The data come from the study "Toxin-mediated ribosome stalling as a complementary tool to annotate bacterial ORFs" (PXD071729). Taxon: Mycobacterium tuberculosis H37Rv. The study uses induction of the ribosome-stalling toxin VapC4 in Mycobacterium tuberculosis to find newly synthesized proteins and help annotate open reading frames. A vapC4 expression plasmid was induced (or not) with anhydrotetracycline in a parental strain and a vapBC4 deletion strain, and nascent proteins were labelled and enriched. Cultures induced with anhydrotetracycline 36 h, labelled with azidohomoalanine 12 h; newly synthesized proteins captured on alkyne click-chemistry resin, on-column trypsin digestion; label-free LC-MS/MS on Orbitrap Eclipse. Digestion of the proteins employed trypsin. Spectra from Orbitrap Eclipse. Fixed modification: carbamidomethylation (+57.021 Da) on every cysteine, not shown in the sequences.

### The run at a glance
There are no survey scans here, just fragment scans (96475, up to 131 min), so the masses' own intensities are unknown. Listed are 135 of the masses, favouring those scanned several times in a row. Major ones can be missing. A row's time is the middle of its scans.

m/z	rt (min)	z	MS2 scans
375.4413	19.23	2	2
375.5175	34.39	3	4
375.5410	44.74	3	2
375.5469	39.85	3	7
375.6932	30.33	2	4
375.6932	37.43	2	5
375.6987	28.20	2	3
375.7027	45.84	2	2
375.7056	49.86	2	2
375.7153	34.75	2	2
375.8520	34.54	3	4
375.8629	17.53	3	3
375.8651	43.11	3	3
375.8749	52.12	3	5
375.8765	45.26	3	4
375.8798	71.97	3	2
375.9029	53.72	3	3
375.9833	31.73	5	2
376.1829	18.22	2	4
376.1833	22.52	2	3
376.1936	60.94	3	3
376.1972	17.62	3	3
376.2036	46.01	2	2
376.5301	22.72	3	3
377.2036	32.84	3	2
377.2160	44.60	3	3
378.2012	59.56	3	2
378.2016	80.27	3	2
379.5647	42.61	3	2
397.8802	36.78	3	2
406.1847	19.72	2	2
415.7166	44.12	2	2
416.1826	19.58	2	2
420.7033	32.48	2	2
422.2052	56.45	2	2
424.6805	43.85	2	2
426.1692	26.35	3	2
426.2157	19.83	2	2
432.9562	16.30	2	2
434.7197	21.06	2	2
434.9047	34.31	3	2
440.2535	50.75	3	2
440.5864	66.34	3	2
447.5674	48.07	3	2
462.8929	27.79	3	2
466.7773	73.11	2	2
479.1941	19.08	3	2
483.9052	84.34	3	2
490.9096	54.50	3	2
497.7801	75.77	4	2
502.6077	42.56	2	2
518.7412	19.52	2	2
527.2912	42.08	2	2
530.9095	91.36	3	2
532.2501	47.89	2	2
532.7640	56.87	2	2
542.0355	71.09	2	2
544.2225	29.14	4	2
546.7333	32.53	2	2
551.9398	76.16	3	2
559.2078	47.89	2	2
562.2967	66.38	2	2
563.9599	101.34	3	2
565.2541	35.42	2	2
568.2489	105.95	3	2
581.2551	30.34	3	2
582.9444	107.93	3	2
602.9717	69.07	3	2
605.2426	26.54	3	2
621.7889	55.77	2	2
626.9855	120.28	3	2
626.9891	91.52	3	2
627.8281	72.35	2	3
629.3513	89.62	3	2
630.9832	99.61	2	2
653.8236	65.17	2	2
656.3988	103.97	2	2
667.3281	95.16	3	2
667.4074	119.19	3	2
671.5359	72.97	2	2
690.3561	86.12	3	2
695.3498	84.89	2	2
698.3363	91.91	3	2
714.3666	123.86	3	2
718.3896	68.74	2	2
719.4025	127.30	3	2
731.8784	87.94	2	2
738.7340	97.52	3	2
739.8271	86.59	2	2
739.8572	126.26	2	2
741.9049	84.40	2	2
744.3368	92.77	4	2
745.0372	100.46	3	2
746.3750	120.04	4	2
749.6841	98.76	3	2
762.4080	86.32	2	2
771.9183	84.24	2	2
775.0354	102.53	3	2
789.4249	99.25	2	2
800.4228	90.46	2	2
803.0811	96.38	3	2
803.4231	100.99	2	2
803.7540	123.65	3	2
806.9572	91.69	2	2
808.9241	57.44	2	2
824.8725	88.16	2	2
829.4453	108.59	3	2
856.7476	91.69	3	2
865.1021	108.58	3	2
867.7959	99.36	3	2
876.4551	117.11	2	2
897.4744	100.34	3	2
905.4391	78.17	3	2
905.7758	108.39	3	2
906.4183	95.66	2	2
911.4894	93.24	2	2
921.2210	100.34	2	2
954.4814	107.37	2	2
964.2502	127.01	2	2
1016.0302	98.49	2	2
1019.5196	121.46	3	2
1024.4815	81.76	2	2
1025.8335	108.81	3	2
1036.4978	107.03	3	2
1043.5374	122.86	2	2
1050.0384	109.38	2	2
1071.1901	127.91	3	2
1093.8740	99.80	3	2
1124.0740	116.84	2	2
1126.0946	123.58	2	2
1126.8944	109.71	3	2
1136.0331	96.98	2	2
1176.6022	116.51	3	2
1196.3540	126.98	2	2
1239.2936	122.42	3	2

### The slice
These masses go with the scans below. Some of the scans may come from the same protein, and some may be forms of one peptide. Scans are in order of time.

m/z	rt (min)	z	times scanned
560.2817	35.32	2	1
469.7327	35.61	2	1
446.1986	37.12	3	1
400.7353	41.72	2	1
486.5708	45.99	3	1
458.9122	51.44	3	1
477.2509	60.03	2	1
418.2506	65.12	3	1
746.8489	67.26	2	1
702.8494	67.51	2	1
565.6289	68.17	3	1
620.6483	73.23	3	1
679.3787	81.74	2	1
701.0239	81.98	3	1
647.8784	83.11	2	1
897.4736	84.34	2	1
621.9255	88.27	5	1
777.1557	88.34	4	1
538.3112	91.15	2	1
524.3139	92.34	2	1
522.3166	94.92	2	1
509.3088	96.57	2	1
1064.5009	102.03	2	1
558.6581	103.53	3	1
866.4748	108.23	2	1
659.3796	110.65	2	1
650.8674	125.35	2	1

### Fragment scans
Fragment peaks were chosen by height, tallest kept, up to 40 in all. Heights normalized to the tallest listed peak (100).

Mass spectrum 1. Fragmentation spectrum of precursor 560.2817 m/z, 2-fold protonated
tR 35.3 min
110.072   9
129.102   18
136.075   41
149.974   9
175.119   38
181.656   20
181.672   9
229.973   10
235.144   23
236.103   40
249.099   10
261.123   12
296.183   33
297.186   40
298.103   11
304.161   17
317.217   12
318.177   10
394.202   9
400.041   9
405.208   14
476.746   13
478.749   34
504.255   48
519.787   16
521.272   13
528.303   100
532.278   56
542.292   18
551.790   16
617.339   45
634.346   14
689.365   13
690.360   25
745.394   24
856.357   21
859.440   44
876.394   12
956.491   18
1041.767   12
Putative peptide: YPNQLSGGQR (near certain, 99%)
From: Sulfate/thiosulfate import ATP-binding protein CysA (cysA, P9WQM1)
Labelled peaks: Y immonium 136.075, y1 175.119, b2 261.123, y9^2+ 478.749, y5 504.255, y6 617.339, y7 745.394, y8 859.440, y9 956.491

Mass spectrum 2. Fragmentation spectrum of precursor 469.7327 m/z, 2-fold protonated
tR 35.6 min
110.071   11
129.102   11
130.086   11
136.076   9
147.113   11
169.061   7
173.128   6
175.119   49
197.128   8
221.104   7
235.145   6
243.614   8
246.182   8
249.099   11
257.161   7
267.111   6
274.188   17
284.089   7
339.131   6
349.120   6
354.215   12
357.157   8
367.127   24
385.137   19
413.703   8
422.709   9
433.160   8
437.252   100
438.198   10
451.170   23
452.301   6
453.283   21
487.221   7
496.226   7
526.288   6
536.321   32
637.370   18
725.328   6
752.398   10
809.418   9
Putative peptide: EGDTVYVR (near certain, 99%)
From: Sulfate/thiosulfate import ATP-binding protein CysA (cysA, P9WQM1)
Labelled peaks: Y immonium 136.076, b2-H2O 169.061, y1 175.119, y2-NH3 257.161, y2 274.188, b3-H2O 284.089, b4-H2O 385.137, y3 437.252, y4 536.321, y5 637.370, y6 752.398, y7 809.418

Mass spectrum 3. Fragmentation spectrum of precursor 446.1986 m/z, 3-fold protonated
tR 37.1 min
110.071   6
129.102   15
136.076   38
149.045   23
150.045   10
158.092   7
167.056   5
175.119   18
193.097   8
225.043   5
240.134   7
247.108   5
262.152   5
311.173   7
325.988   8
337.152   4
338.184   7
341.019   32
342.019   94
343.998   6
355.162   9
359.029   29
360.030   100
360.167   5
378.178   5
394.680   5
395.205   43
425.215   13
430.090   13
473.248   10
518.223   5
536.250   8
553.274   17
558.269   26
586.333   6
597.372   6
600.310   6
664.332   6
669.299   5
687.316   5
Putative peptide: QKDYDEYGYR (near certain, 99%)
From: Possible oxidoreductase (Rv0044c, P71701)
Labelled peaks: Y immonium 136.076, y1-NH3 158.092, y1 175.119, b2-NH3 240.134, y2 338.184, b3-NH3 355.162, y3-NH3 378.178, y3 395.205, b4-NH3 518.223, y4 558.269, y5-H2O 669.299, y5 687.316

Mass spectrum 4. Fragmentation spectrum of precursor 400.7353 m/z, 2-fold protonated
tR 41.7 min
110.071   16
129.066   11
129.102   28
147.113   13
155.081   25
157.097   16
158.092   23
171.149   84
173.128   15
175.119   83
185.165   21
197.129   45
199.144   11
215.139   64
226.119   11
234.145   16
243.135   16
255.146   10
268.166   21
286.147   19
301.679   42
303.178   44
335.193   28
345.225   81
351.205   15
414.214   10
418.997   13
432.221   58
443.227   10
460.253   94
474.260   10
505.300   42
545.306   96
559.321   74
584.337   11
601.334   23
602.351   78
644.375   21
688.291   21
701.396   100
Putative peptide: VGVLEAGR (near certain, 99%)
From: Cholesterol oxidase (choD, P9WMV9)
Labelled peaks: a2 129.102, b2 157.097, y1-NH3 158.092, y1 175.119, y3 303.178, y7^2+ 351.205, y4-H2O 414.214, y4 432.221, y5 545.306, y6 644.375, y7 701.396

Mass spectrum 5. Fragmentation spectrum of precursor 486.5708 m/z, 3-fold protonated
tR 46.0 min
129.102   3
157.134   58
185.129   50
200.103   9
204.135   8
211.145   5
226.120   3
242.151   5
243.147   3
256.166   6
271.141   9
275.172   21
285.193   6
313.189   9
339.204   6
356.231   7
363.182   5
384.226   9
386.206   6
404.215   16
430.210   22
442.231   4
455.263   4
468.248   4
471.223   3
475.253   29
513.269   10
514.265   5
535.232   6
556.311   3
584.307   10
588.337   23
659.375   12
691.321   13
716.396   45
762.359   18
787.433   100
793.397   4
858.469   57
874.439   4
Putative peptide: GELMPHYQQAQR (toss-up, 60%)
From: Cholesterol oxidase (choD, P9WMV9), if the peptide is right
Labelled peaks: y8^2+ 514.265, y6 793.397
Further peaks fit a co-eluting peptide: IAAGALAEAGK/2 at m/z 486.28, with b2 185.129, y2 204.135, b3 256.166, y3 275.172, b4 313.189, b5 384.226, y4 404.215, y5 475.253, y6 588.337, y7 659.375, y8 716.396, y9 787.433, y10 858.469

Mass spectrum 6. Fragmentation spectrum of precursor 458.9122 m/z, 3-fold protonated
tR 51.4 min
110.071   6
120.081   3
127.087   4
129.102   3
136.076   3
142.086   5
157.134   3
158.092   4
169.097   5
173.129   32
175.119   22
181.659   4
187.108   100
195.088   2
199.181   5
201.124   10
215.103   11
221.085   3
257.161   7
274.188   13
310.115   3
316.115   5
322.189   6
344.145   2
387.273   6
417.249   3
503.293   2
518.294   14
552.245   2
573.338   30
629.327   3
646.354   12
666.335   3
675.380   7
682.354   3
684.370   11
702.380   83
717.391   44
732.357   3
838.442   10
Putative peptide: LLDGHYTAGTAVR as its M+1 isotope (very likely, 85%)
From: Uncharacterized protein (Rv1251c, O50466)
Labelled peaks: H immonium 110.071, Y immonium 136.076, y1-NH3 158.092, y1 175.119, a2 199.181, y2-NH3 257.161, y2 274.188, y5 503.293, y7 675.380, y8 838.442

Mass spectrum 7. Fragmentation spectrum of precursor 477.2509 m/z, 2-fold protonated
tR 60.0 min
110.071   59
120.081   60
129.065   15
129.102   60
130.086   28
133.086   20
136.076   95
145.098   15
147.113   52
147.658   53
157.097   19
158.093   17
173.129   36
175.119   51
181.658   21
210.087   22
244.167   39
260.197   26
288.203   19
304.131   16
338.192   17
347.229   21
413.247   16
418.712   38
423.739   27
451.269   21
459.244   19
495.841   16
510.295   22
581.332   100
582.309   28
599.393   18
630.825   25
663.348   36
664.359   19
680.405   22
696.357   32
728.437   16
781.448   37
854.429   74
Putative peptide: VGTDSFSLK (near certain, 99%)
From: Uncharacterized protein (Rv1251c, O50466)
Labelled peaks: F immonium 120.081, a2 129.102, y1-NH3 130.086, y1 147.113, b2 157.097, y2 260.197, y3 347.229, y8-H2O^2+ 418.712, y5 581.332, y6 696.357, y8 854.429

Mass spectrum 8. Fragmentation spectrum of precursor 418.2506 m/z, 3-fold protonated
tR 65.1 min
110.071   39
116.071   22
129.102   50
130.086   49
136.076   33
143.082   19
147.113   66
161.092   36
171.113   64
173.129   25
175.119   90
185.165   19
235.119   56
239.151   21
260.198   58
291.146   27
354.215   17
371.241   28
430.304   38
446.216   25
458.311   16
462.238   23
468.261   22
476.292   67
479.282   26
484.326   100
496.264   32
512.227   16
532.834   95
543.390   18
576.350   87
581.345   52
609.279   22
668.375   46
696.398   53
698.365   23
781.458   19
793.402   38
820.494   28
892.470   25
Putative peptide: TSLVRPDLPVR (near certain, 99%)
From: Possible oxidoreductase (Rv0044c, P71701)
Labelled peaks: a2 161.092, y1 175.119, y3-NH3 354.215, y3 371.241, int VRPD 468.261, y8^2+ 476.292, y4 484.326, y9^2+ 532.834, y10^2+ 576.350, y5-H2O 581.345

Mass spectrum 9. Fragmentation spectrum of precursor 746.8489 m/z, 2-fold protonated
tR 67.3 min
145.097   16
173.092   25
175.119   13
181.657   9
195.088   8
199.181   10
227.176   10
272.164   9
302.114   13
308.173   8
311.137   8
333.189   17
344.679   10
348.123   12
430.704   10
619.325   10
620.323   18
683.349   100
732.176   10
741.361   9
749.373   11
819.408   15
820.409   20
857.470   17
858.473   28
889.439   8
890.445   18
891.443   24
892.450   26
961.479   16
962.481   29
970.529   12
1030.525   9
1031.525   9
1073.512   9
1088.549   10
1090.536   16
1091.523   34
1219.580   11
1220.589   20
Putative peptide: no reliable match

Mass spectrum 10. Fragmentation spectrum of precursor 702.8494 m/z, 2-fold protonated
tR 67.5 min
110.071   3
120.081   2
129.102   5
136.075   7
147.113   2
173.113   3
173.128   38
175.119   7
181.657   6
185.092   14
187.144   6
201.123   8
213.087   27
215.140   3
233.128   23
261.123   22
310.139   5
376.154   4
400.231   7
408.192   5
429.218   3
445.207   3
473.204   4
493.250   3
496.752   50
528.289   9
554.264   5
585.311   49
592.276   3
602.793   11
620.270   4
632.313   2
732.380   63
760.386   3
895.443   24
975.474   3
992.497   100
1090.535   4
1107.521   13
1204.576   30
Putative peptide: TVPDPYFGGAGPAR (near certain, 99%)
From: Cholesterol oxidase (choD, P9WMV9)
Labelled peaks: F immonium 120.081, Y immonium 136.075, a2 173.128, y1 175.119, int PD-CO 185.092, b2 201.123, int PD 213.087, int PY-CO 233.128, int PY 261.123, int PDP 310.139, int DPY 376.154, y4 400.231, int PYF 408.192, int PDPY 473.204, y10^2+ 496.752, y6 528.289, y11^2+ 554.264, y7 585.311, y12^2+ 602.793, int PDPYF 620.270, y8 732.380, y9 895.443, y10-NH3 975.474, y10 992.497, y11 1107.521, y12 1204.576

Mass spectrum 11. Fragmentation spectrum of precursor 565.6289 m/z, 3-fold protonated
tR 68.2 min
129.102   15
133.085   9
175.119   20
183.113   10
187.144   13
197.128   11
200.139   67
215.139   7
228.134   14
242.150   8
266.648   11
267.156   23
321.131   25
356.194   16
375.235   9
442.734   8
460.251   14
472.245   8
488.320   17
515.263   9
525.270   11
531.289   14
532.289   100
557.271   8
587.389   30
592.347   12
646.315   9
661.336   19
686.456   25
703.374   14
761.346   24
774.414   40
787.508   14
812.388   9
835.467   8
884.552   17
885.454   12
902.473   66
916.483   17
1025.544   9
Putative peptide: VPPIAGGVSGVDDAGVER (very likely, 90%)
From: Sulfate/thiosulfate import ATP-binding protein CysA (cysA, P9WQM1)
Labelled peaks: y1 175.119, b2 197.128, y4 460.251, y5 531.289, b7 592.347, y6 646.315, y7 761.346, b10 835.467
Further peaks fit a co-eluting peptide: NIQLEPPYR/2 at m/z 565.30, with b2 228.134, b3 356.194, y4 532.289, y6 774.414, y7 902.473

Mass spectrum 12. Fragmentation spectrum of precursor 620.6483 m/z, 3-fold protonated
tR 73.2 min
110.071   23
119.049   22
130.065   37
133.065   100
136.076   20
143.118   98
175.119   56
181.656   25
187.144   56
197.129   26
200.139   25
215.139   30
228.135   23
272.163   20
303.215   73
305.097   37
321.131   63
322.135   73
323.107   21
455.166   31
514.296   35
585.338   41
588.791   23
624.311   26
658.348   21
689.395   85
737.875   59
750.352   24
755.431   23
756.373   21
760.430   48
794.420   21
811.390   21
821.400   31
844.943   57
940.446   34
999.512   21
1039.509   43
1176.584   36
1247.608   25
Putative peptide: TPNMAVAAADGTAGSTGVLR (toss-up, 60%)
From: Sulfate/thiosulfate import ATP-binding protein CysA (cysA, P9WQM1), if the peptide is right
Labelled peaks: y1 175.119, y7 689.395, b8 756.373, y8 760.430

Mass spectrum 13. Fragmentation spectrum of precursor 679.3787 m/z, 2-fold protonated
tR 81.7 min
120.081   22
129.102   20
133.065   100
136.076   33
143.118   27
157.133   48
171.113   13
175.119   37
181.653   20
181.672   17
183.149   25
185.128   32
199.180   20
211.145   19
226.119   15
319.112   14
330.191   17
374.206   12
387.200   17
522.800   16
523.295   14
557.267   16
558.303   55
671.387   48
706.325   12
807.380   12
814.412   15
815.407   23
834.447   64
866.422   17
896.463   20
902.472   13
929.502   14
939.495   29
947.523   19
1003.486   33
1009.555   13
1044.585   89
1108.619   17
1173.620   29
Putative peptide: ALEPLYLGTQPR (near certain, 99%)
From: Uncharacterized protein (Rv1251c, O50466)
Labelled peaks: Y immonium 136.076, int LG-CO 143.118, a2 157.133, int LG 171.113, y1 175.119, int PL-CO 183.149, b2 185.128, int PL 211.145, int QP 226.119, int PLY 374.206, y9^2+ 522.800, y5 558.303, y6 671.387, y7 834.447, y8-H2O 929.502, y8 947.523, y9 1044.585, y10 1173.620

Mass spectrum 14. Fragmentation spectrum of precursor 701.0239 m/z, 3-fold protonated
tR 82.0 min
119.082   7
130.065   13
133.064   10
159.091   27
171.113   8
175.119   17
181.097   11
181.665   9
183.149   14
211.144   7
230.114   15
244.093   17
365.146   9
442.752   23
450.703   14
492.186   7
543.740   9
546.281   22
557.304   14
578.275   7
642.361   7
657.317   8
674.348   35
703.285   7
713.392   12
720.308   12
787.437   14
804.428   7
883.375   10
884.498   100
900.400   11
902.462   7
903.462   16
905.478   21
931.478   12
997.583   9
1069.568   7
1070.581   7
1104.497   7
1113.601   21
Putative peptide: QGHGEPNPTWIPIGNQVTR (very likely, 90%)
From: Cholesterol oxidase (choD, P9WMV9)
Labelled peaks: W immonium 159.091, int IG 171.113, y1 175.119, int IP-CO 183.149, int IP 211.144, y8^2+ 442.752, b9-H2O^2+ 450.703, b5-NH3 492.186, b10-H2O^2+ 543.740, b7-NH3 703.285, b7 720.308, y7 787.437, y8 884.498, b9-H2O 900.400, y9 997.583, b10 1104.497

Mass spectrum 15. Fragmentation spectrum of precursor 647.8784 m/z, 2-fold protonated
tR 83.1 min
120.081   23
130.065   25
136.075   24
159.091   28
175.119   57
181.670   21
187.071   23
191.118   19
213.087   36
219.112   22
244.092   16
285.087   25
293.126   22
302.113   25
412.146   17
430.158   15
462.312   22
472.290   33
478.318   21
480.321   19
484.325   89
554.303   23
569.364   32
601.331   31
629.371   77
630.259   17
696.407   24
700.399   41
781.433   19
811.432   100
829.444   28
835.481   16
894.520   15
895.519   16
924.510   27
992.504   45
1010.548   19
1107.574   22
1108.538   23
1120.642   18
Putative peptide: (ac)-TSLVRPDLPVR (very likely, 90%)
From: Possible oxidoreductase (Rv0044c, P71701)
Labelled peaks: y1 175.119, b2-H2O 213.087, y4 484.325, b6 696.407, b7 811.432, y7-NH3 835.481, b8 924.510, b10 1120.642
Further peaks fit a co-eluting peptide: WDYEVESPLR/2 at m/z 647.31, with b2 302.113, y4 472.290, y5 601.331, y6 700.399, y7 829.444, y8 992.504

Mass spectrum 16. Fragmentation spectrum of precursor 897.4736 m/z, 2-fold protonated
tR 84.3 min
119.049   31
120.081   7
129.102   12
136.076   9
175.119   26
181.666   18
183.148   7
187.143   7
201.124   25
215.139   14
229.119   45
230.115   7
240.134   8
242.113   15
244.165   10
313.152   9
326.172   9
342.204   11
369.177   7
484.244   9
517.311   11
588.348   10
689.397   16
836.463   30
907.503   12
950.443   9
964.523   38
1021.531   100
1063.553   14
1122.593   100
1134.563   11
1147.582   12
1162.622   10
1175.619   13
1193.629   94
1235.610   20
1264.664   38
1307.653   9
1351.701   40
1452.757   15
Putative peptide: VELTSAATGGAFTAQITR (near certain, 99%)
From: Sulfate/thiosulfate import ATP-binding protein CysA (cysA, P9WQM1)
Labelled peaks: F immonium 120.081, y1 175.119, int LT-CO 187.143, a2 201.124, int LT 215.139, b2 229.119, int SAA 230.115, b3 342.204, y4 517.311, y5 588.348, y6 689.397, y7 836.463, y8 907.503, y9 964.523, y11 1122.593, y12-H2O 1175.619, y12 1193.629, y13 1264.664, y14 1351.701, y15 1452.757

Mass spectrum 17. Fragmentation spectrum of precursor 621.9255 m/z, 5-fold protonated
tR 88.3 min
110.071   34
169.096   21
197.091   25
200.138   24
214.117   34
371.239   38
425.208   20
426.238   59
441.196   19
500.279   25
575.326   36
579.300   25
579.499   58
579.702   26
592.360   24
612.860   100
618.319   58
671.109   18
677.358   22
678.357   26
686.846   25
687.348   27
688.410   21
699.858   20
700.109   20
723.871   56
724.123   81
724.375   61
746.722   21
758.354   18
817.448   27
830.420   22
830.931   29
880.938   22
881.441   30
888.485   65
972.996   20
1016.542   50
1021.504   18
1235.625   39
Putative peptide: VNPDLDLTHGVAITSSIHPTADTHIEPVR (very likely, 90%)
From: Cholesterol oxidase (choD, P9WMV9)
Labelled peaks: H immonium 110.071, b2-NH3 197.091, b2 214.117, y3 371.239, int SSIH 425.208, y7^2+ 426.238, int PDLD 441.196, y4 500.279, y27^5+ 579.300, y27^5+ 13C 579.499, y27^5+ 13C2 579.702, y11^2+ 618.319, y12^2+ 686.846, y12^2+ 13C 687.348, b14^2+ 723.871, b14^2+ 13C 724.375, y21^3+ 746.722, y15^2+ 830.420, y16^2+ 880.938, y16^2+ 13C 881.441, y18^2+ 972.996, y11 1235.625
Further peaks fit a co-eluting peptide: NLQAEIGFPVR/2 at m/z 622.34, with y5 575.326, y6 688.410, y7 817.448, y8 888.485, y9 1016.542

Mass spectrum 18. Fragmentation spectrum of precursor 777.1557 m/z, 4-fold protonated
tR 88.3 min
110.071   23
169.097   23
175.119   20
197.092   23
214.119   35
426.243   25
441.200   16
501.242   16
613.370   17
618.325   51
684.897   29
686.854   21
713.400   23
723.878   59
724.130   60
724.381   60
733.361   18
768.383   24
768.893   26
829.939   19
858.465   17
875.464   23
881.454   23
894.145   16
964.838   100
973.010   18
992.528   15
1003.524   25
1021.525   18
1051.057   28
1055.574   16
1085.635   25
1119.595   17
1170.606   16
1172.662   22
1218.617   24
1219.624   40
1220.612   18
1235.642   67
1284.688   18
Same neutral mass as scan 17, at another charge and at about the same time. The peaks in common include that scan's b2, b14^2+, y7^2+, y11, y11^2+, y12^2+ and y18^2+.
Putative peptide: VNPDLDLTHGVAITSSIHPTADTHIEPVR (very likely, 90%)
From: Cholesterol oxidase (choD, P9WMV9)
Labelled peaks: H immonium 110.071, y1 175.119, b2-NH3 197.092, b2 214.119, y7^2+ 426.243, int PDLD 441.200, y5 613.370, y11^2+ 618.325, y12^2+ 686.854, b14^2+ 723.878, b14^2+ 13C 724.381, b17-H2O^2+ 858.465, y25^3+ 894.145, y27^3+ 964.838, y18^2+ 973.010, y20^2+ 1051.057, y21^2+ 1119.595, y11-NH3 1218.617, y11 1235.642

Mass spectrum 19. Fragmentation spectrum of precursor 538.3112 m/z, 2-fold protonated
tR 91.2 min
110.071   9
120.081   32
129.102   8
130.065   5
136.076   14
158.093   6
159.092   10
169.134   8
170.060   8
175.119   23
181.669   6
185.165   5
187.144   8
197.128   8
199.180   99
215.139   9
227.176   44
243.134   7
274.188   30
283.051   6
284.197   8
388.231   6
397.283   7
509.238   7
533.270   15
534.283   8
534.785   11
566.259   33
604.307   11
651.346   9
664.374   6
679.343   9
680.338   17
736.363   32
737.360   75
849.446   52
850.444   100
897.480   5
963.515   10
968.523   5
Putative peptide: LILGIGSGW(diox)K (very likely, 85%)
From: Possible oxidoreductase (Rv0044c, P71701)
Labelled peaks: y1-H2O 129.102, W immonium 159.092, a2 199.180, b2 227.176, int ILG 284.197, b4 397.283, y4 509.238, y5 566.259, y6 679.343, y7 736.363, y8 849.446

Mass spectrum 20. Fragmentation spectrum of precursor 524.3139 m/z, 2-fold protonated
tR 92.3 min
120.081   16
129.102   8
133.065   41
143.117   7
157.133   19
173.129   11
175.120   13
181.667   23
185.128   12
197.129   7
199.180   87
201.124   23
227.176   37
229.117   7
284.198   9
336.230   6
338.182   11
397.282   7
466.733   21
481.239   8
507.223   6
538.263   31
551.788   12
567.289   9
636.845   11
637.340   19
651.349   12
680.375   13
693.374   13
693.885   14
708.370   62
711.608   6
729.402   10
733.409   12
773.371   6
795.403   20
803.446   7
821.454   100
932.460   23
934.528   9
Compared with scan 19, the neutral mass is about 27.99 Da lighter. Recurring here: scan 19's b2 and b4. Moved by the same mass: that scan's y4 to 481.239, y5 to 538.263, y6 to 651.349, y7 to 708.370, y8 to 821.454.
Putative peptide: LILGIGSGW(kyn)K (very likely, 85%)
From: Possible oxidoreductase (Rv0044c, P71701)
Labelled peaks: y1-H2O 129.102, a2 199.180, b2 227.176, int ILG 284.198, b4 397.282, y4 481.239, y5 538.263, y6 651.349, y7 708.370, y8-H2O 803.446, y8 821.454

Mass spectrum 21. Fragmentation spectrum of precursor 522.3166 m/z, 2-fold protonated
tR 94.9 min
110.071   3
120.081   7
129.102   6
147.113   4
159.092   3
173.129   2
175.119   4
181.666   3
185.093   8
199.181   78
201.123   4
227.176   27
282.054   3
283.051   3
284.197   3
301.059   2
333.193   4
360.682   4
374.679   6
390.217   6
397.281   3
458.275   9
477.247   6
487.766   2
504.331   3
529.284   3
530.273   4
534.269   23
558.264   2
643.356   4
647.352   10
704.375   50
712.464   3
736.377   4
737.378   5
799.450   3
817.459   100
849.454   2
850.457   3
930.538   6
Against scan 20, this peptide measures about 3.99 Da lighter. The peaks in common include scan 20's b2 and b4. Moved by the same mass: scan 20's y4 to 477.247, y5 to 534.269, y6 to 647.352, y7 to 704.375, y8 to 817.459.
Putative peptide: LILGIGSGWK (near certain, 99%)
From: Possible oxidoreductase (Rv0044c, P71701)
Labelled peaks: y1-H2O 129.102, y1 147.113, W immonium 159.092, a2 199.181, b2 227.176, int ILG 284.197, y2 333.193, y3 390.217, b4 397.281, y4 477.247, y5 534.269, y6 647.352, y7 704.375, y8-H2O 799.450, y8 817.459, y9 930.538

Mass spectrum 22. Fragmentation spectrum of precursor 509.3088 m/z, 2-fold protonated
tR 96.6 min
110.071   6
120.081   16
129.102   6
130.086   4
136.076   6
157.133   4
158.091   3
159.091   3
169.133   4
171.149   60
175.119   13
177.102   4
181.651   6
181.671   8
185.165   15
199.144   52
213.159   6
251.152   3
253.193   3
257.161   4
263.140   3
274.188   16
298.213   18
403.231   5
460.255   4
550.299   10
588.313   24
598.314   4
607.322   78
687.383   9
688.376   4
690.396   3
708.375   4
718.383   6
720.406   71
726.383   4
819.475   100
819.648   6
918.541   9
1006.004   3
Putative peptide: VVVLGFEVR (near certain, 99%)
From: Sulfate/thiosulfate import ATP-binding protein CysA (cysA, P9WQM1)
Labelled peaks: F immonium 120.081, y1-NH3 158.091, a2 171.149, y1 175.119, int VL-CO 185.165, b2 199.144, int VL 213.159, y2-NH3 257.161, y2 274.188, b3 298.213, y3 403.231, y4 550.299, y5 607.322, y6 720.406, y7 819.475, y8 918.541

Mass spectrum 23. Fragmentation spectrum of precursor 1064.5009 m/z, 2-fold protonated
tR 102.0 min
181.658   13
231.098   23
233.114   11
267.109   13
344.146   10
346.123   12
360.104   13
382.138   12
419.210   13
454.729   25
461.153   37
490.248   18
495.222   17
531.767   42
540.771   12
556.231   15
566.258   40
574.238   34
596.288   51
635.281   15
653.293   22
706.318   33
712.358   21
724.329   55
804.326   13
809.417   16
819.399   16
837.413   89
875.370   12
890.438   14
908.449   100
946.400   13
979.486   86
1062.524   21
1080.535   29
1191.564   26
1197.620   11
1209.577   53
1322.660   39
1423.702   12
Putative peptide: HEDLASALAATELTEDDLVD (near certain, 99%)
From: SnoaL-like domain-containing protein (Rv0333, O33273)
Labelled peaks: int TE 231.098, y2 233.114, b2 267.109, int DDL 344.146, int TED 346.123, int EDD 360.104, b3 382.138, int TEDD 461.153, b10^2+ 490.248, b4 495.222, b11-H2O^2+ 531.767, b11^2+ 540.771, b5 566.258, b12-H2O^2+ 596.288, b6-H2O 635.281, b6 653.293, b7-H2O 706.318, b14^2+ 712.358, b7 724.329, a8 809.417, b8-H2O 819.399, b8 837.413, b9-H2O 890.438, b9 908.449, b10 979.486, b11-H2O 1062.524, b11 1080.535, b12-H2O 1191.564, b12 1209.577, b13 1322.660, b14 1423.702

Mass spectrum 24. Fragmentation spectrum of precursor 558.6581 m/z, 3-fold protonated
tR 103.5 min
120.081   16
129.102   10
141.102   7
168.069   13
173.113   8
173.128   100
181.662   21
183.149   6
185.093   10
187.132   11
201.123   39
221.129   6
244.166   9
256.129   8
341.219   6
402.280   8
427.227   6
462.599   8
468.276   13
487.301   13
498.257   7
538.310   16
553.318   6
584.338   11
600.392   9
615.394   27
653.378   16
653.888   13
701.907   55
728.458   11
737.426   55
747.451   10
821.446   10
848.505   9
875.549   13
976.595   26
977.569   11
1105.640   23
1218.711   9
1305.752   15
Putative peptide: TVAPSLETFLNVVRK (near certain, 99%)
From: Small ribosomal subunit protein bS6 (rpsF, P9WH31)
Labelled peaks: F immonium 120.081, y1-H2O 129.102, a2 173.128, int PS 185.093, b2 201.123, a3 244.166, int APS 256.129, y3 402.280, y12^3+ 468.276, y9^2+ 553.318, y5 615.394, y11^2+ 653.378, y12^2+ 701.907, y13^2+ 737.426, y7 875.549, y8 976.595, y9 1105.640, y10 1218.711, y11 1305.752

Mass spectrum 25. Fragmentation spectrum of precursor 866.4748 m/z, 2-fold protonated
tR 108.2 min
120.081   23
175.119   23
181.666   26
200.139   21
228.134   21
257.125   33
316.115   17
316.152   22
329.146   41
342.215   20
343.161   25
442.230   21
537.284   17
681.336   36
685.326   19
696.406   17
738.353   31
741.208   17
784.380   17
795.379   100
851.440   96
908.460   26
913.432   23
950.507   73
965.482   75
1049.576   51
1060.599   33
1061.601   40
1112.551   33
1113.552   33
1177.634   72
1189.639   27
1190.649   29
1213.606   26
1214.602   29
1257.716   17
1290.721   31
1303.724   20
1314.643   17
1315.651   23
Putative peptide: VDNLLQVVGLSGFQSR (near certain, 99%)
From: Sulfate/thiosulfate import ATP-binding protein CysA (cysA, P9WQM1)
Labelled peaks: F immonium 120.081, y1 175.119, b3 329.146, int DNL 343.161, b4 442.230, y4 537.284, y6 681.336, y8 851.440, y9 950.507, y10 1049.576, y11 1177.634, y12 1290.721

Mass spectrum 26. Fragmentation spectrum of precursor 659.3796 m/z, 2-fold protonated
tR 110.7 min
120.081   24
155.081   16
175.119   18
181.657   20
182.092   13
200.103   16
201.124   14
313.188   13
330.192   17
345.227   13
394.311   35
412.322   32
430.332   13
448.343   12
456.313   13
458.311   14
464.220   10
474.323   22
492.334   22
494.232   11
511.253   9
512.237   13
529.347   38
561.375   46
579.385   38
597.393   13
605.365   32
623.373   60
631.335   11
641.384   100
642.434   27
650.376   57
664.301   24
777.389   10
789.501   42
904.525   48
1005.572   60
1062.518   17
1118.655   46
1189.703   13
Putative peptide: QALTDFLAIVAR (near certain, 99%)
From: Uncharacterized protein (Rv1251c, O50466)
Labelled peaks: F immonium 120.081, y1 175.119, b2-H2O 182.092, b2 200.103, b3 313.188, y3 345.227, y4 458.311, b5-H2O 511.253, b5-NH3 512.237, y5 529.347, y6 642.434, p-H2O^2+ 650.376, y7 789.501, y8 904.525, y9 1005.572, y10 1118.655, y11 1189.703

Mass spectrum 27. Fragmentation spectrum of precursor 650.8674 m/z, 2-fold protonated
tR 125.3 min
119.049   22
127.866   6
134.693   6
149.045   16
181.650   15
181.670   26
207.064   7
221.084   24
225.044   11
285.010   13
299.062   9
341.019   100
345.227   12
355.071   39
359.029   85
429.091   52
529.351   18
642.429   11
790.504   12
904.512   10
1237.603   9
Against scan 26, the neutral mass is about 17.02 Da lighter. Shared peaks include that scan's y3, y5, y6 and y8.
Putative peptide: (pyro)-QALTDFLAIVAR (very likely, 90%)
From: Uncharacterized protein (Rv1251c, O50466)
Labelled peaks: y3 345.227, y5 529.351, y6 642.429, y8 904.512

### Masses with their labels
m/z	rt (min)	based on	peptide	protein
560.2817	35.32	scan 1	YPNQLSGGQR	cysA
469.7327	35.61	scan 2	EGDTVYVR	cysA
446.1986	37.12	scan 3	QKDYDEYGYR	Possible oxidoreductase (P71701)
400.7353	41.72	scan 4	VGVLEAGR	choD
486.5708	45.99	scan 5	GELMPHYQQAQR (uncertain)	choD, if the peptide is right
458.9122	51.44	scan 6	LLDGHYTAGTAVR as its M+1 isotope	Uncharacterized protein (O50466)
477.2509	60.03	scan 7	VGTDSFSLK	Uncharacterized protein (O50466)
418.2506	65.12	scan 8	TSLVRPDLPVR	Possible oxidoreductase (P71701)
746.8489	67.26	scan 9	unlabelled	-
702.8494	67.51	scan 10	TVPDPYFGGAGPAR	choD
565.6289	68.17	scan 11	VPPIAGGVSGVDDAGVER	cysA
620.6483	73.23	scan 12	TPNMAVAAADGTAGSTGVLR (uncertain)	cysA, if the peptide is right
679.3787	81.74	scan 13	ALEPLYLGTQPR	Uncharacterized protein (O50466)
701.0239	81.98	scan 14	QGHGEPNPTWIPIGNQVTR	choD
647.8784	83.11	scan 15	(ac)-TSLVRPDLPVR	Possible oxidoreductase (P71701)
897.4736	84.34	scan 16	VELTSAATGGAFTAQITR	cysA
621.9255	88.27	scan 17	VNPDLDLTHGVAITSSIHPTADTHIEPVR	choD
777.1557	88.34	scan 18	VNPDLDLTHGVAITSSIHPTADTHIEPVR	choD
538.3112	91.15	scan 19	LILGIGSGW(diox)K	Possible oxidoreductase (P71701)
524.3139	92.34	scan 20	LILGIGSGW(kyn)K	Possible oxidoreductase (P71701)
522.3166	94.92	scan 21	LILGIGSGWK	Possible oxidoreductase (P71701)
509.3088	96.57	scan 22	VVVLGFEVR	cysA
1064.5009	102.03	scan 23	HEDLASALAATELTEDDLVD	SnoaL-like domain-containing protein (O33273)
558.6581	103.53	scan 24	TVAPSLETFLNVVRK	rpsF
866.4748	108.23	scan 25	VDNLLQVVGLSGFQSR	cysA
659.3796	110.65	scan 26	QALTDFLAIVAR	Uncharacterized protein (O50466)
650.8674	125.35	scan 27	(pyro)-QALTDFLAIVAR	Uncharacterized protein (O50466)

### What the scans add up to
- Scans 1, 2, 11, 16, 22 and 25: 6 peptides of Sulfate/thiosulfate import ATP-binding protein CysA (cysA, P9WQM1). These scans cover residues 115-140, 281-307, 317-324 and 328-345 of its 351 residues. Scan 12 may belong here too.
- Scans 3, 8, 15, 19, 20 and 21: 3 peptides of Possible oxidoreductase (Rv0044c, P71701). These scans cover residues 2-12 and 109-128 of its 264 residues.
- Scans 4, 10, 14, 17 and 18: 4 peptides of Cholesterol oxidase (choD, P9WMV9). These scans cover residues 30-37, 175-188, 312-340 and 427-445 of its 578 residues. Scan 5 may belong here too.
- Scans 6, 7, 13, 26 and 27: 4 peptides of Uncharacterized protein (Rv1251c, O50466). These scans cover residues 195-207, 359-370 and 427-447 of its 1139 residues.